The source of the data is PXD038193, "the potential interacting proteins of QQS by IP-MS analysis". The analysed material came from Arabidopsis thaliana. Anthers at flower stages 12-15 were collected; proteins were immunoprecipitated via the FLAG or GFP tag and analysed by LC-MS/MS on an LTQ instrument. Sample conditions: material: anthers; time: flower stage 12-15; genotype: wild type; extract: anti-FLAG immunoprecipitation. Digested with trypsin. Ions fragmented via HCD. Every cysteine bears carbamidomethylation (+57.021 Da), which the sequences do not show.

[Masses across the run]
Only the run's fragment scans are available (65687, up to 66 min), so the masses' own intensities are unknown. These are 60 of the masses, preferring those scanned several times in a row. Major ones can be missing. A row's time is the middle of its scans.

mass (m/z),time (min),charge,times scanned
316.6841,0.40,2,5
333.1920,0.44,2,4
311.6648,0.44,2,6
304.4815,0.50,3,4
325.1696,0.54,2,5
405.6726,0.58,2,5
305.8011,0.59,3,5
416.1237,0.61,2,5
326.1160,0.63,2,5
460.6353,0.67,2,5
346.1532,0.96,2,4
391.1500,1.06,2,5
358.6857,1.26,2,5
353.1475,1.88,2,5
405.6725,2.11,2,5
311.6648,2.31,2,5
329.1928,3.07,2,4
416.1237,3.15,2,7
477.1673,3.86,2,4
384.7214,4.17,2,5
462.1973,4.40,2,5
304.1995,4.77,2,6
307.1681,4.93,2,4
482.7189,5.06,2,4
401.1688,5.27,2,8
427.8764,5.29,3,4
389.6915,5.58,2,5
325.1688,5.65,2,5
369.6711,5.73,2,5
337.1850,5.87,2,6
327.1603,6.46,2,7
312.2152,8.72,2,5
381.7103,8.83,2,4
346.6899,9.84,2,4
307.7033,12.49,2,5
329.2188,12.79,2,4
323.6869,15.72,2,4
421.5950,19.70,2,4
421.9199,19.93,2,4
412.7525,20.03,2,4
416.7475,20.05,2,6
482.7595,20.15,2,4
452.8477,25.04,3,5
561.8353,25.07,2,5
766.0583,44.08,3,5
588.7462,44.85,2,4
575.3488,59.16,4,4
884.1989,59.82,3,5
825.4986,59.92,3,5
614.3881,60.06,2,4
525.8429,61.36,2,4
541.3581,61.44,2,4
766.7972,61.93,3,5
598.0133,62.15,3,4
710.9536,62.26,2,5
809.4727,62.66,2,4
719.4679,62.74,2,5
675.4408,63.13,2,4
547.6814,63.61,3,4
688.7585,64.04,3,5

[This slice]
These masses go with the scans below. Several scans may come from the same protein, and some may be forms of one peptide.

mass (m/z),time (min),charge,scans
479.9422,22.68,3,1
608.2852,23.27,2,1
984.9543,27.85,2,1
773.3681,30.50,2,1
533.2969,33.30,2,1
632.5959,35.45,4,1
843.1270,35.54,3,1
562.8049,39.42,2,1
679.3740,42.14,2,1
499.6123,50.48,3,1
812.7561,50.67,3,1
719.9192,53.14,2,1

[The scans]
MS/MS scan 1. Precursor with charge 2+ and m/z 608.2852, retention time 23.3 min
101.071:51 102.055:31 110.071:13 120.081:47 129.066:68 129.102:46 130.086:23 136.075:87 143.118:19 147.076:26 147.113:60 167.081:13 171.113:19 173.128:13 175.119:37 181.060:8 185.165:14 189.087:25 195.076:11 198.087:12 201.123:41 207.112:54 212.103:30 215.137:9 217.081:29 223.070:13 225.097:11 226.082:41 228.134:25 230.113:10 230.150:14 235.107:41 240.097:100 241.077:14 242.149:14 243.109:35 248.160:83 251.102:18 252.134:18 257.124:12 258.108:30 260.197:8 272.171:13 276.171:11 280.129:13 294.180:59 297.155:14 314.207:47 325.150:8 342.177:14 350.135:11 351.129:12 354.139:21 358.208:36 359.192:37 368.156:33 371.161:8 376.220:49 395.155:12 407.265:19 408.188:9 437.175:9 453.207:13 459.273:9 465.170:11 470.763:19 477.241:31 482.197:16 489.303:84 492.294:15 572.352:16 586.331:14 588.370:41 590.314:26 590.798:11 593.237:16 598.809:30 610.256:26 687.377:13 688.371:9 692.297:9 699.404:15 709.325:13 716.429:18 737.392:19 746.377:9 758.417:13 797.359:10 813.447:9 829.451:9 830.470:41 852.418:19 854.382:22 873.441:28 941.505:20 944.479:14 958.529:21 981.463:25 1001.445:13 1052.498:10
Likeliest peptide: YAEDFISNTR (0.99)
From: Alcohol dehydrogenase-like 1 (At1g22430, Q9SK86)
Matched peaks:
- 136.075: immonium Y
- 207.112: a(2)
- 120.081: immonium F
- 235.107: b(2)
- 175.119: y(1)
- 477.241: y(4)
- 102.055: immonium E
- 981.463: y(8)
- 852.418: y(7)
- 737.392: y(6)
- 1052.498: y(9)

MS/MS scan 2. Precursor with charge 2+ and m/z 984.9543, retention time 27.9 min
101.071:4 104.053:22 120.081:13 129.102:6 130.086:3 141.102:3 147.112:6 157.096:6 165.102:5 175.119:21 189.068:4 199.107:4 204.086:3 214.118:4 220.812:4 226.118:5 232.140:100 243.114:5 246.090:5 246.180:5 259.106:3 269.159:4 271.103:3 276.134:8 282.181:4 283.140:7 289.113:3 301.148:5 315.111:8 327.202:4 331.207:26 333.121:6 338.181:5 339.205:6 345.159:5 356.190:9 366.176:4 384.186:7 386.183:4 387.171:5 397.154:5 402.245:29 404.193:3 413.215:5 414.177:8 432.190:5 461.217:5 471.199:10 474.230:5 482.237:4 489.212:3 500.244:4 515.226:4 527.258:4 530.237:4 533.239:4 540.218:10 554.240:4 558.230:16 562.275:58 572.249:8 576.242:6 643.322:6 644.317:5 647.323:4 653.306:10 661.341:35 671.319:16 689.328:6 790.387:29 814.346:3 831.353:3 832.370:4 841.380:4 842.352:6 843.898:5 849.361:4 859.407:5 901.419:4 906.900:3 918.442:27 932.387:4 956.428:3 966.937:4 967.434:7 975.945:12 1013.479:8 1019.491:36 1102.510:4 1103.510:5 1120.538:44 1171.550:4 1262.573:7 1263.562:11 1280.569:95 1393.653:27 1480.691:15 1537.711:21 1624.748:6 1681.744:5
Likeliest peptide: VGMGSGSICTTQEVCAVGR (0.99)
From: Inosine-5'-monophosphate dehydrogenase 2 (At1g16350, Q9SA34) (or a close relative)
Matched peaks:
- 232.140: y(2)
- 1280.569: y(11)
- 562.275: y(5)
- 1120.538: y(10)
- 1019.491: y(9)
- 661.341: y(6)
- 402.245: y(4)
- 790.387: y(7)
- 918.442: y(8)
- 1393.653: y(12)
- 331.207: y(3)
- 104.053: immonium M
- 175.119: y(1)
- 1537.711: y(14)
- 558.230: b(7)-H2O
- 671.319: b(8)-H2O
- 1480.691: y(13)
- 975.945: precursor-H2O 2+
- 471.199: b(6)-H2O
- 414.177: b(5)-H2O
- 1262.573: y(11)-H2O
- 1624.748: y(15)
- 333.121: GMGS internal
- 689.328: b(8)
- 576.242: b(7)
- 157.096: b(2)
- 129.102: a(2)
- 644.317: y(6)-NH3
- 1103.510: y(10)-NH3
- 1681.744: y(16)
- 461.217: a(6)
- 246.090: GMG internal
- 345.159: b(4)
- 432.190: b(5)
- 101.071: immonium Q
- 841.380: y(16) 2+
- 189.068: GM internal
- 849.361: b(9)
- 901.419: y(8)-NH3
- 832.370: y(16)-H2O 2+
- 932.387: b(10)-H2O
- 489.212: b(6)
- 906.900: y(17) 2+
- 831.353: b(9)-H2O
- 289.113: GSGS internal
- 404.193: a(5)

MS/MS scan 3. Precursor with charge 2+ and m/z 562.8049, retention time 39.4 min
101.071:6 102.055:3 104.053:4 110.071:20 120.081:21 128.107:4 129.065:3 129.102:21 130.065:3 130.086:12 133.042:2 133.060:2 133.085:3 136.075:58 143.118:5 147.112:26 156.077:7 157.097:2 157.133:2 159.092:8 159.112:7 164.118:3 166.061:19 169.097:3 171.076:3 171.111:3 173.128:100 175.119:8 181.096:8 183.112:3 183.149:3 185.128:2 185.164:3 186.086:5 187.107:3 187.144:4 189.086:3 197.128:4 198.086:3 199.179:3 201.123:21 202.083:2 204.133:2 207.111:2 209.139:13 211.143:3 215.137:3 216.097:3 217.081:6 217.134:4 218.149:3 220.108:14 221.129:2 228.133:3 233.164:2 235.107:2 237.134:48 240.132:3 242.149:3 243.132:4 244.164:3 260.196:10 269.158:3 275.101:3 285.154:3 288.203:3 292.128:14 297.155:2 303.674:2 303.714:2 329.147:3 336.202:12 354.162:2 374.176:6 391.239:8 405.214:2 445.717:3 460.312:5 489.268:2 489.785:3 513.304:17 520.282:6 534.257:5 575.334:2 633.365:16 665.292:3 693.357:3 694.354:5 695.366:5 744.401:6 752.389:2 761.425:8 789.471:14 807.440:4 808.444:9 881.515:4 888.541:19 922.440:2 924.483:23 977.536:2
Likeliest peptide: SIYQLEMIK (0.99)
From: Inosine-5'-monophosphate dehydrogenase 2 (At1g16350, Q9SA34) (or a close relative)
Matched peaks:
- 173.128: a(2)
- 136.075: immonium Y
- 147.112: y(1)
- 924.483: y(7)
- 201.123: b(2)
- 129.102: y(1)-H2O
- 633.365: y(5)
- 130.086: y(1)-NH3
- 260.196: y(2)
- 761.425: y(6)
- 391.239: y(3)
- 744.401: y(6)-NH3
- 101.071: immonium Q
- 374.176: LEM internal
- 520.282: y(4)
- 534.257: YQLE internal
- 104.053: immonium M
- 102.055: immonium E
- 183.112: b(2)-H2O
- 405.214: IYQ internal

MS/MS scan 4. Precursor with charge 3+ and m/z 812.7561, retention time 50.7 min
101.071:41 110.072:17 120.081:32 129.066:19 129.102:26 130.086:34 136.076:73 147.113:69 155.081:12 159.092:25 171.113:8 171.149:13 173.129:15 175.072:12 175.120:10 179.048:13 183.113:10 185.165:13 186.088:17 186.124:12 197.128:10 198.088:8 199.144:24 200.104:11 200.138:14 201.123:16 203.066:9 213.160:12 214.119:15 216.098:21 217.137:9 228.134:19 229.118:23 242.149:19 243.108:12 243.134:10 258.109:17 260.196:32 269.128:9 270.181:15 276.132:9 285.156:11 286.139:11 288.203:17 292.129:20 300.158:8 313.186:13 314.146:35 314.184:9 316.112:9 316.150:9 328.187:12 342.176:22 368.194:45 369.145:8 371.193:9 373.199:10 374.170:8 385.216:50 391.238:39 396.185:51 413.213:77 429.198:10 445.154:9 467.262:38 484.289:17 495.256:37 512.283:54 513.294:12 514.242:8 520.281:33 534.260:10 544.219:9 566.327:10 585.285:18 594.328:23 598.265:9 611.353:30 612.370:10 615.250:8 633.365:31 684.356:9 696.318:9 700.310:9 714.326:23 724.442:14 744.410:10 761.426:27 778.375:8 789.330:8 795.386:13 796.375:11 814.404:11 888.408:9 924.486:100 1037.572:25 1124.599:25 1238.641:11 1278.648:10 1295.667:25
Against scan 3, the neutral mass is about 1311.65 Da heavier. Shared peaks include that scan's y(1), y(2), y(3), y(4), y(5), y(6) and y(7).
Likeliest peptide: AGANVVVLDSSQGNSIYQLEMIK (0.99)
From: Inosine-5'-monophosphate dehydrogenase 2 (At1g16350, Q9SA34)
Matched peaks:
- 924.486: y(7)
- 413.213: b(5)
- 136.076: immonium Y
- 147.113: y(1)
- 512.283: b(6)
- 396.185: b(5)-NH3
- 385.216: a(5)
- 101.071: a(2)
- 391.238: y(3)
- 495.256: b(6)-NH3
- 314.146: b(4)
- 130.086: y(1)-NH3
- 520.281: y(4)
- 260.196: y(2)
- 633.365: y(5)
- 611.353: b(7)
- 761.426: y(6)
- 129.102: y(1)-H2O
- 1124.599: y(9)
- 1295.667: y(11)
- 1037.572: y(8)
- 199.144: VV internal
- 594.328: b(7)-NH3
- 229.118: LD internal
- 342.176: GANV internal
- 216.098: SQ internal
- 292.129: YQ internal
- 242.149: QL internal
- 129.066: b(2)
- 484.289: a(6)
- 186.088: AN internal
- 201.123: SI internal
- 173.129: SI-CO internal
- 214.119: NV internal
- 724.442: b(8)
- 171.149: VV-CO internal
- 313.186: NVV internal
- 185.165: VL-CO internal
- 213.160: VL internal
- 186.124: NV-CO internal
- 328.187: VLD internal
- 243.108: GAN internal
- 175.072: SS internal
- 1238.641: y(10)
- 285.156: ANV internal
- 200.104: b(3)
- 1278.648: y(11)-NH3
- 243.134: LE internal
- 183.113: SI-H2O internal
- 534.260: YQLE internal
- 371.193: QLE internal
- 203.066: DS internal
- 316.150: LDS internal
- 198.088: SQ-H2O internal

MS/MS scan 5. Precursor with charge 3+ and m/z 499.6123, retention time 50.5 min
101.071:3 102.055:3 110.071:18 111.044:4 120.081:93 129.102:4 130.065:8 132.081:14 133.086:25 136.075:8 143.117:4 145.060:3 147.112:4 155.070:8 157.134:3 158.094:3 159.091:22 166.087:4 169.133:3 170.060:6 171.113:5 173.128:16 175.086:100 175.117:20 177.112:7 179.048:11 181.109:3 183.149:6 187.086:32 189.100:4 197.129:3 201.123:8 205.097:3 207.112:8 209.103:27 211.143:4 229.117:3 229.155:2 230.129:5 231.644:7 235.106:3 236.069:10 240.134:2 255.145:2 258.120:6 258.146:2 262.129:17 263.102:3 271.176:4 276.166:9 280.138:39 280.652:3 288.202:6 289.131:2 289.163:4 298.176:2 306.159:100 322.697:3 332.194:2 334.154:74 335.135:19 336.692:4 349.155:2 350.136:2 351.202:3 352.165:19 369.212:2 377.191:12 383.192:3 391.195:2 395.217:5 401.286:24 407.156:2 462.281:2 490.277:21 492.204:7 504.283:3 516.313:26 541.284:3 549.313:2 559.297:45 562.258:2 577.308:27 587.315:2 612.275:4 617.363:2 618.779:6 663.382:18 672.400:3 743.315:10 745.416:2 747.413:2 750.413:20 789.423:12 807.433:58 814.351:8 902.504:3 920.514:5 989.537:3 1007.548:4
Likeliest peptide: HAAPISLGSFDLLR (0.99)
From: Alcohol dehydrogenase-like 1 (At1g22430, Q9SK86)
Matched peaks:
- 120.081: immonium F
- 807.433: y(7)
- 559.297: b(6)-H2O
- 280.138: b(3)
- 577.308: b(6)
- 209.103: b(2)
- 516.313: y(4)
- 401.286: y(3)
- 490.277: b(5)
- 175.117: y(1)
- 750.413: y(6)
- 663.382: y(5)
- 110.071: immonium H
- 262.129: b(3)-H2O
- 173.128: IS-CO internal
- 789.423: y(7)-H2O
- 377.191: b(4)
- 207.112: SF-CO internal
- 201.123: IS internal
- 288.202: y(2)
- 183.149: PI-CO internal
- 920.514: y(8)
- 171.113: LG internal
- 395.217: y(7)-H2O 2+
- 1007.548: y(9)
- 211.143: PI internal
- 336.692: b(7)-H2O 2+
- 189.100: b(4) 2+
- 271.176: y(2)-NH3
- 143.117: LG-CO internal
- 181.109: a(2)
- 229.117: DL internal
- 235.106: SF internal
- 989.537: y(9)-H2O
- 504.283: y(9) 2+
- 158.094: y(1)-NH3
- 145.060: GS internal
- 263.102: FD internal
- 902.504: y(8)-H2O
- 549.313: a(6)
- 350.136: SFD internal
- 258.146: SLG internal
- 332.194: y(5) 2+
- 462.281: a(5)
- 747.413: b(8)
- 240.134: AAP internal
- 369.212: APIS internal
- 298.176: PIS internal
- 407.156: GSFD internal

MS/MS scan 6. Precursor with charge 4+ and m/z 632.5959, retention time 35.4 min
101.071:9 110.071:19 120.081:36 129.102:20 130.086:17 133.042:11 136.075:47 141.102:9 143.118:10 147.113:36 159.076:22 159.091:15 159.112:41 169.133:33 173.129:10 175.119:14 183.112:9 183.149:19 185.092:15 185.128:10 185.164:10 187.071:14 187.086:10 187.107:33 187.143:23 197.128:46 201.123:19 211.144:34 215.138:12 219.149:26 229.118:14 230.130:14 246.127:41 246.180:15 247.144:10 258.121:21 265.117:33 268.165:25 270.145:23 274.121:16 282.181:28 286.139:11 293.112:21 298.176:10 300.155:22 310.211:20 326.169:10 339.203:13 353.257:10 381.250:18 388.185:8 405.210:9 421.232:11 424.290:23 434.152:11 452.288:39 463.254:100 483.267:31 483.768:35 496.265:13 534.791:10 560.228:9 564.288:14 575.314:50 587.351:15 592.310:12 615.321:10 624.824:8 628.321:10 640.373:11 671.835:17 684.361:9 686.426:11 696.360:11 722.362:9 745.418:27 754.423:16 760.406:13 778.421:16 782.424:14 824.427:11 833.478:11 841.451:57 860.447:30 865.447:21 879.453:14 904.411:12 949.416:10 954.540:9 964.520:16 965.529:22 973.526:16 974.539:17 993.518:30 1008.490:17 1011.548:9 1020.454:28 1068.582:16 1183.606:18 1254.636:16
Likeliest peptide: VSTLAAQHGVPVIADGGISNSGHIVK (0.99)
From: Inosine-5'-monophosphate dehydrogenase 2 (At1g16350, Q9SA34)
Matched peaks:
- 841.451: y(8)
- 159.112: a(2)
- 147.113: y(1)
- 187.107: b(2)
- 270.145: b(3)-H2O
- 300.155: IAD internal
- 865.447: b(9)
- 310.211: PVI internal
- 129.102: y(1)-H2O
- 110.071: immonium H
- 381.250: PVIA internal
- 1183.606: y(12)
- 130.086: y(1)-NH3
- 778.421: b(17)-H2O 2+
- 1254.636: y(13)
- 964.520: b(10)
- 754.423: y(7)
- 1068.582: y(11)
- 246.180: y(2)
- 782.424: y(16) 2+
- 592.310: y(12) 2+
- 640.373: y(6)
- 421.232: y(8) 2+
- 824.427: y(8)-NH3
- 534.791: y(11) 2+
- 954.540: y(9)
- 684.361: y(14) 2+
- 101.071: immonium Q
- 1011.548: y(10)

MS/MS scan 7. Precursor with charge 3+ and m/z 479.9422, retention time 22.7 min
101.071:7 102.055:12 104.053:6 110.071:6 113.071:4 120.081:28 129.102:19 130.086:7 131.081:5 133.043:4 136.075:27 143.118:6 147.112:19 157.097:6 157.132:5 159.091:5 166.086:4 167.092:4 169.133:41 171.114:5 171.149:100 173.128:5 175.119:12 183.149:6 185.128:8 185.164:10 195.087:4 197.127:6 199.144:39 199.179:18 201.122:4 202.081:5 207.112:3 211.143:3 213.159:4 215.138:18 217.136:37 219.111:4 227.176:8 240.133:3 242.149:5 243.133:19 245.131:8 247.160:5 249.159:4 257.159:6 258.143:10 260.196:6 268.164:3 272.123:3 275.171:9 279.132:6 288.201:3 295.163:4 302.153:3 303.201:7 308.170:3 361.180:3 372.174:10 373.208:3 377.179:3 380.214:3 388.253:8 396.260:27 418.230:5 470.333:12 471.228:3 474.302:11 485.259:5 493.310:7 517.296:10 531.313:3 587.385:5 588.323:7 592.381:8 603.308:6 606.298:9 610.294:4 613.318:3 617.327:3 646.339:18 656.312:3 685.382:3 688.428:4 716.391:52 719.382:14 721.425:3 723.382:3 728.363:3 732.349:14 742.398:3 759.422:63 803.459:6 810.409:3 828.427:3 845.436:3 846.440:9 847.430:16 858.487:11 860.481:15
Likeliest peptide: KPVAPVESCPILK (0.90)
From: Glycerol-3-phosphate dehydrogenase [NAD(+)] GPDHC1, cytosolic (GPDHC1, O22216)
Matched peaks:
- 396.260: b(4)
- 147.112: y(1)
- 129.102: y(1)-H2O
- 102.055: immonium E
- 470.333: y(4)
- 846.440: y(7)
- 592.381: b(6)
- 493.310: b(5)
- 130.086: y(1)-NH3
- 260.196: y(2)
- 247.160: b(5) 2+
- 133.043: immonium C(cam)
- 721.425: b(7)
- 828.427: y(7)-H2O
Further peaks fit a co-eluting peptide: VGDTISVIR/2 at m/z 480.28, with b(2) 157.097, y(1) 175.119, b(3) 272.123, y(2) 288.201, y(4) 474.302, y(5) 587.385, y(7) 803.459, y(8) 860.481

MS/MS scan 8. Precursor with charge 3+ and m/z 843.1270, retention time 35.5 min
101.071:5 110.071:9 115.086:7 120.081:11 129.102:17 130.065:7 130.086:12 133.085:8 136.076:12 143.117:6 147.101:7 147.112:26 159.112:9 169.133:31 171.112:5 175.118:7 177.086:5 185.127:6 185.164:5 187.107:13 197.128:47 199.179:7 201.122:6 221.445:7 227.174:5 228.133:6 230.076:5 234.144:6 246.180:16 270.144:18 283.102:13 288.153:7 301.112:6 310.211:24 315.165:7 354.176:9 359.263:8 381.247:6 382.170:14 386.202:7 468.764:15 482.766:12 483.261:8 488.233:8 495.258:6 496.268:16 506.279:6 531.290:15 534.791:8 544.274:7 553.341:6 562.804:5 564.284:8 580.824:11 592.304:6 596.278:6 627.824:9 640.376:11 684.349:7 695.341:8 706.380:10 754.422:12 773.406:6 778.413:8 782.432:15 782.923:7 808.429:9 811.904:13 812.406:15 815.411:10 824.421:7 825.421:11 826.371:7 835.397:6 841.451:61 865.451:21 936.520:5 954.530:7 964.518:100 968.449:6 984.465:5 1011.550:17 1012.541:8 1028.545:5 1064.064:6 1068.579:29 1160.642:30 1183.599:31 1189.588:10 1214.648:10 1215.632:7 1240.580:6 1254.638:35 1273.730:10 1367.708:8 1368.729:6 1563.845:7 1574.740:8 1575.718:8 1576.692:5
The same neutral mass as scan 6, at another charge and at about the same time. The peaks in common include scan 6's y(9), y(10), y(11), y(11) 2+, y(12), y(12) 2+, y(13) and y(16) 2+.
Likeliest peptide: VSTLAAQHGVPVIADGGISNSGHIVK (0.99)
From: Inosine-5'-monophosphate dehydrogenase 2 (At1g16350, Q9SA34)
Matched peaks:
- 964.518: b(10)
- 841.451: y(8)
- 197.128: VP internal
- 1254.638: y(13)
- 169.133: VP-CO internal
- 1183.599: y(12)
- 1160.642: b(12)
- 1068.579: y(11)
- 147.112: y(1)
- 310.211: PVI internal
- 865.451: b(9)
- 270.144: b(3)-H2O
- 1011.550: y(10)
- 129.102: y(1)-H2O
- 246.180: y(2)
- 782.432: y(16) 2+
- 531.290: b(11) 2+
- 468.764: y(9)-H2O 2+
- 187.107: b(2)
- 482.766: b(10) 2+
- 754.422: y(7)
- 130.086: y(1)-NH3
- 580.824: b(12) 2+
- 640.376: y(6)
- 1273.730: b(13)
- 1214.648: y(25) 2+
- 110.071: immonium H
- 808.429: b(8)
- 627.824: y(13) 2+
- 159.112: a(2)
- 534.791: y(11) 2+
- 1367.708: y(14)
- 778.413: b(17)-H2O 2+
- 359.263: y(3)
- 954.530: y(9)
- 1563.845: y(16)
- 315.165: ISN internal
- 824.421: y(8)-NH3
- 288.153: b(3)
- 381.247: PVIA internal
- 301.112: ADGG internal
- 201.122: IS internal
- 228.133: GGI internal
- 1064.064: y(22) 2+
- 185.127: LA internal
- 143.117: GI-CO internal
- 592.304: y(12) 2+
- 553.341: y(5)
- 506.279: y(10) 2+
- 936.520: y(9)-H2O
- 230.076: DGG internal
- 101.071: immonium Q
- 1028.545: y(21) 2+
- 171.112: GI internal

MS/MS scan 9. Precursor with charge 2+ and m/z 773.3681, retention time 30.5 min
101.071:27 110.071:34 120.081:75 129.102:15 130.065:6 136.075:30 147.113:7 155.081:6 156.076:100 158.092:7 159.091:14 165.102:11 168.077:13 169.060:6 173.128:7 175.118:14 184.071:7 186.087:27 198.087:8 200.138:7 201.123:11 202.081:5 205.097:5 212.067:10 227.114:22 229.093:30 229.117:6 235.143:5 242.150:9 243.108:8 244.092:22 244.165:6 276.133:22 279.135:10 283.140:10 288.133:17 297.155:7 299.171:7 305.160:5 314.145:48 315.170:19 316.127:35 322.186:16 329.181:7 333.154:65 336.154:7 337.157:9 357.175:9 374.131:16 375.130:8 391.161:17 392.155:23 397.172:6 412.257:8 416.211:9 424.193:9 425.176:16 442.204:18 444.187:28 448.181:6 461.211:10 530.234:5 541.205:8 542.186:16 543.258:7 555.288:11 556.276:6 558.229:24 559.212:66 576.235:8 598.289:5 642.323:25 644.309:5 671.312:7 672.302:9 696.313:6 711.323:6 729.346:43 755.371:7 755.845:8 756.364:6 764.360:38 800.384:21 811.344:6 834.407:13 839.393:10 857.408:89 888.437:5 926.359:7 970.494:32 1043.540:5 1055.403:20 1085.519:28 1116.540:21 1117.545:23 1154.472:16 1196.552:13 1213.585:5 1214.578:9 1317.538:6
Likeliest peptide: QGFQDLGASSLQSAH (0.99)
From: Inosine-5'-monophosphate dehydrogenase 2 (At1g16350, Q9SA34) (or a close relative)
Matched peaks:
- 156.076: y(1)
- 857.408: y(9)
- 120.081: immonium F
- 559.212: b(5)-NH3
- 333.154: b(3)
- 314.145: y(3)
- 729.346: y(7)
- 764.360: precursor-H2O 2+
- 316.127: b(3)-NH3
- 110.071: immonium H
- 970.494: y(10)
- 444.187: b(4)-NH3
- 1085.519: y(11)
- 186.087: b(2)
- 101.071: a(1)
- 642.323: y(6)
- 558.229: b(5)-H2O
- 276.133: FQ internal
- 244.092: QD internal
- 227.114: y(2)
- 800.384: y(8)
- 442.204: y(4)
- 391.161: FQD internal
- 425.176: y(4)-NH3
- 168.077: b(2)-H2O
- 1196.552: y(12)-NH3
- 201.123: SL internal
- 555.288: y(5)
- 461.211: b(4)
- 839.393: y(9)-H2O
- 424.193: y(4)-H2O
- 1214.578: b(12)-H2O
- 672.302: b(6)-NH3
- 416.211: SSLQ internal
- 242.150: LQ internal
- 357.175: QDL internal
- 576.235: b(5)
- 158.092: a(2)
- 671.312: b(6)-H2O
- 173.128: SL-CO internal
- 543.258: y(11) 2+
- 329.181: SLQ internal
- 448.181: GFQD internal
- 229.117: DL internal
- 169.060: b(2)-NH3
- 305.160: a(3)
- 205.097: GF internal
- 1213.585: y(12)
- 598.289: y(12)-H2O 2+

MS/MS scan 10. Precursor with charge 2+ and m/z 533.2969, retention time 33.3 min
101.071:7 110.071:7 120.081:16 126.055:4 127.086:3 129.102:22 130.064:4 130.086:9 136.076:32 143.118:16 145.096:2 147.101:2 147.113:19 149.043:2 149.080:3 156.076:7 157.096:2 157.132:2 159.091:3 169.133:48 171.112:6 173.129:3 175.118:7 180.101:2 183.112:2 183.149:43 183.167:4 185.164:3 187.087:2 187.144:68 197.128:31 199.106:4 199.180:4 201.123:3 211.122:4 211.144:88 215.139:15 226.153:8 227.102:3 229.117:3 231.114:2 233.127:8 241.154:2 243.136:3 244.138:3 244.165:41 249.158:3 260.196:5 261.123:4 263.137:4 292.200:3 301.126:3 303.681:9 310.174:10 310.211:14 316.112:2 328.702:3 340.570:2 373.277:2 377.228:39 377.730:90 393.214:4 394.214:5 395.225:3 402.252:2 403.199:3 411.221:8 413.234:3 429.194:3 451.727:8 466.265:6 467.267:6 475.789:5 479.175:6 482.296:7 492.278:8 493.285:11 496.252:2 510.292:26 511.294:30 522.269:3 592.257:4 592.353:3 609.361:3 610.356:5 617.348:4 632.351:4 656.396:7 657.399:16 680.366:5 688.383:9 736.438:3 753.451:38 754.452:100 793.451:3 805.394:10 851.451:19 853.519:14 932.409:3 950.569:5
Likeliest peptide: TLYADEILK (0.99)
From: Glycerol-3-phosphate dehydrogenase [NAD(+)] GPDHC1, cytosolic (GPDHC1, O22216)
Matched peaks:
- 187.144: a(2)
- 136.076: immonium Y
- 197.128: b(2)-H2O
- 129.102: y(1)-H2O
- 147.113: y(1)
- 851.451: y(7)
- 215.139: b(2)
- 130.086: y(1)-NH3
- 688.383: y(6)
- 260.196: y(2)
- 617.348: y(5)
- 373.277: y(3)

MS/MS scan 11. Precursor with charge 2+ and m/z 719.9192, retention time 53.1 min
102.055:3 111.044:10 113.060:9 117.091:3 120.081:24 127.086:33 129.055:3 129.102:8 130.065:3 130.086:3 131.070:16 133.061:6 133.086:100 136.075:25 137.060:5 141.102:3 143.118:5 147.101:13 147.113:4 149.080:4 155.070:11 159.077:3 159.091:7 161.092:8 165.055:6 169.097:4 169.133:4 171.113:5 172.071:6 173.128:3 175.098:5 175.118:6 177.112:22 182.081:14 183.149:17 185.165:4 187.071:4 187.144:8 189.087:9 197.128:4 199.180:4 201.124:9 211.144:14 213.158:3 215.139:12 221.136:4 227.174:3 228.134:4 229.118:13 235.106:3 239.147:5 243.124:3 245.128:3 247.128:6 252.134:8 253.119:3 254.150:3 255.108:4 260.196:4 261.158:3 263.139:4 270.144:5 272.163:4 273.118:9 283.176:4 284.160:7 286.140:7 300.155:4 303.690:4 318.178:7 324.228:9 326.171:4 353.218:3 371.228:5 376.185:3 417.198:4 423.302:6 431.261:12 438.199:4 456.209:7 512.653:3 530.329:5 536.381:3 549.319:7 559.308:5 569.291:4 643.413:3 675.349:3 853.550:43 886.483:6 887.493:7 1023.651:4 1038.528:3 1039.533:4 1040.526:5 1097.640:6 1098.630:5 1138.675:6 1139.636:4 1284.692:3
Likeliest peptide: LDIPILVDHYLK (0.90)
From: Alcohol dehydrogenase-like 1 (At1g22430, Q9SK86) (or a close relative)
Matched peaks:
- 136.075: immonium Y
- 229.118: b(2)
- 201.124: a(2)
- 129.102: y(1)-H2O
- 549.319: y(9) 2+
- 887.493: y(7)
- 1097.640: y(9)
- 147.113: y(1)
- 260.196: y(2)
- 675.349: y(5)
- 130.086: y(1)-NH3

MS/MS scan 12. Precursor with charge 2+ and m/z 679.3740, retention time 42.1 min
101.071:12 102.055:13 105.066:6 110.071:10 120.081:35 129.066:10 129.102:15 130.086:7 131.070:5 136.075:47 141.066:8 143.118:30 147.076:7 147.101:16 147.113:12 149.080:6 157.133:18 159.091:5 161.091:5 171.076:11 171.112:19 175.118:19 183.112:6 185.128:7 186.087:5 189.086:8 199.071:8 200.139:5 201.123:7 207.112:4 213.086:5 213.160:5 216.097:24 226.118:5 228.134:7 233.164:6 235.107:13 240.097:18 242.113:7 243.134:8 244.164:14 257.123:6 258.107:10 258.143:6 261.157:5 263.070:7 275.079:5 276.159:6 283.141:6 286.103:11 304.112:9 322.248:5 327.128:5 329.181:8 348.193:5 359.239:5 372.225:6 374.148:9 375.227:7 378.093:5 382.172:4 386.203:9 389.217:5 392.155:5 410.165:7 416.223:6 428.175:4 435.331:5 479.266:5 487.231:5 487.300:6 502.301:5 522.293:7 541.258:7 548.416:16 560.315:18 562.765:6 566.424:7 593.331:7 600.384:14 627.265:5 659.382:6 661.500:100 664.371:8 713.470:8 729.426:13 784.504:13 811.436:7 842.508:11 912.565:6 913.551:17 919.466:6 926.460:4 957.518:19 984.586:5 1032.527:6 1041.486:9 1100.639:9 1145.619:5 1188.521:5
Likeliest peptide: EQSTQAILQALR (0.90)
From: Glycerol-3-phosphate dehydrogenase [NAD(+)] GPDHC1, cytosolic (GPDHC1, O22216)
Matched peaks:
- 175.118: y(1)
- 240.097: b(2)-H2O
- 600.384: y(5)
- 784.504: y(7)
- 102.055: a(1)
- 101.071: immonium Q
- 258.107: b(2)
- 1100.639: y(10)
- 713.470: y(6)
- 912.565: y(8)
- 487.300: y(4)
- 327.128: b(3)-H2O
- 627.265: b(6)-H2O
- 359.239: y(3)
- 428.175: b(4)-H2O

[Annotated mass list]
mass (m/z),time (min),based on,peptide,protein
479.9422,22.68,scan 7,KPVAPVESCPILK,GPDHC1
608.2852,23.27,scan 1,YAEDFISNTR,At1g22430
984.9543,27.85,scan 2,VGMGSGSICTTQEVCAVGR,At1g16350 (or a close relative)
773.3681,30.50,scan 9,QGFQDLGASSLQSAH,At1g16350 (or a close relative)
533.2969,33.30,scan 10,TLYADEILK,GPDHC1
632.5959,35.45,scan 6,VSTLAAQHGVPVIADGGISNSGHIVK,At1g16350
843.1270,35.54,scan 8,VSTLAAQHGVPVIADGGISNSGHIVK,At1g16350
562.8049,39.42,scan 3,SIYQLEMIK,At1g16350 (or a close relative)
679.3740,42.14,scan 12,EQSTQAILQALR,GPDHC1
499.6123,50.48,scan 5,HAAPISLGSFDLLR,At1g22430
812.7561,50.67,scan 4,AGANVVVLDSSQGNSIYQLEMIK,At1g16350
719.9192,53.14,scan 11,LDIPILVDHYLK,At1g22430 (or a close relative)

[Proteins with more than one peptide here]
- Scans 1, 5 and 11: 3 peptides of Alcohol dehydrogenase-like 1 (At1g22430, Q9SK86). These scans cover residues 123-132, 309-322 and 338-349 of its 388 residues. 1 of the peptides could also come from a close relative.
- Scans 2, 3, 4, 6, 8 and 9: 5 peptides of Inosine-5'-monophosphate dehydrogenase 2 (At1g16350, Q9SA34). These scans cover residues 256-278, 313-331, 340-365 and 454-468 of its 502 residues. 3 of the peptides could also come from a close relative.
- Scans 7, 10 and 12: 3 peptides of Glycerol-3-phosphate dehydrogenase [NAD(+)] GPDHC1, cytosolic (GPDHC1, O22216). These scans cover residues 123-131, 401-413 and 423-434 of its 462 residues.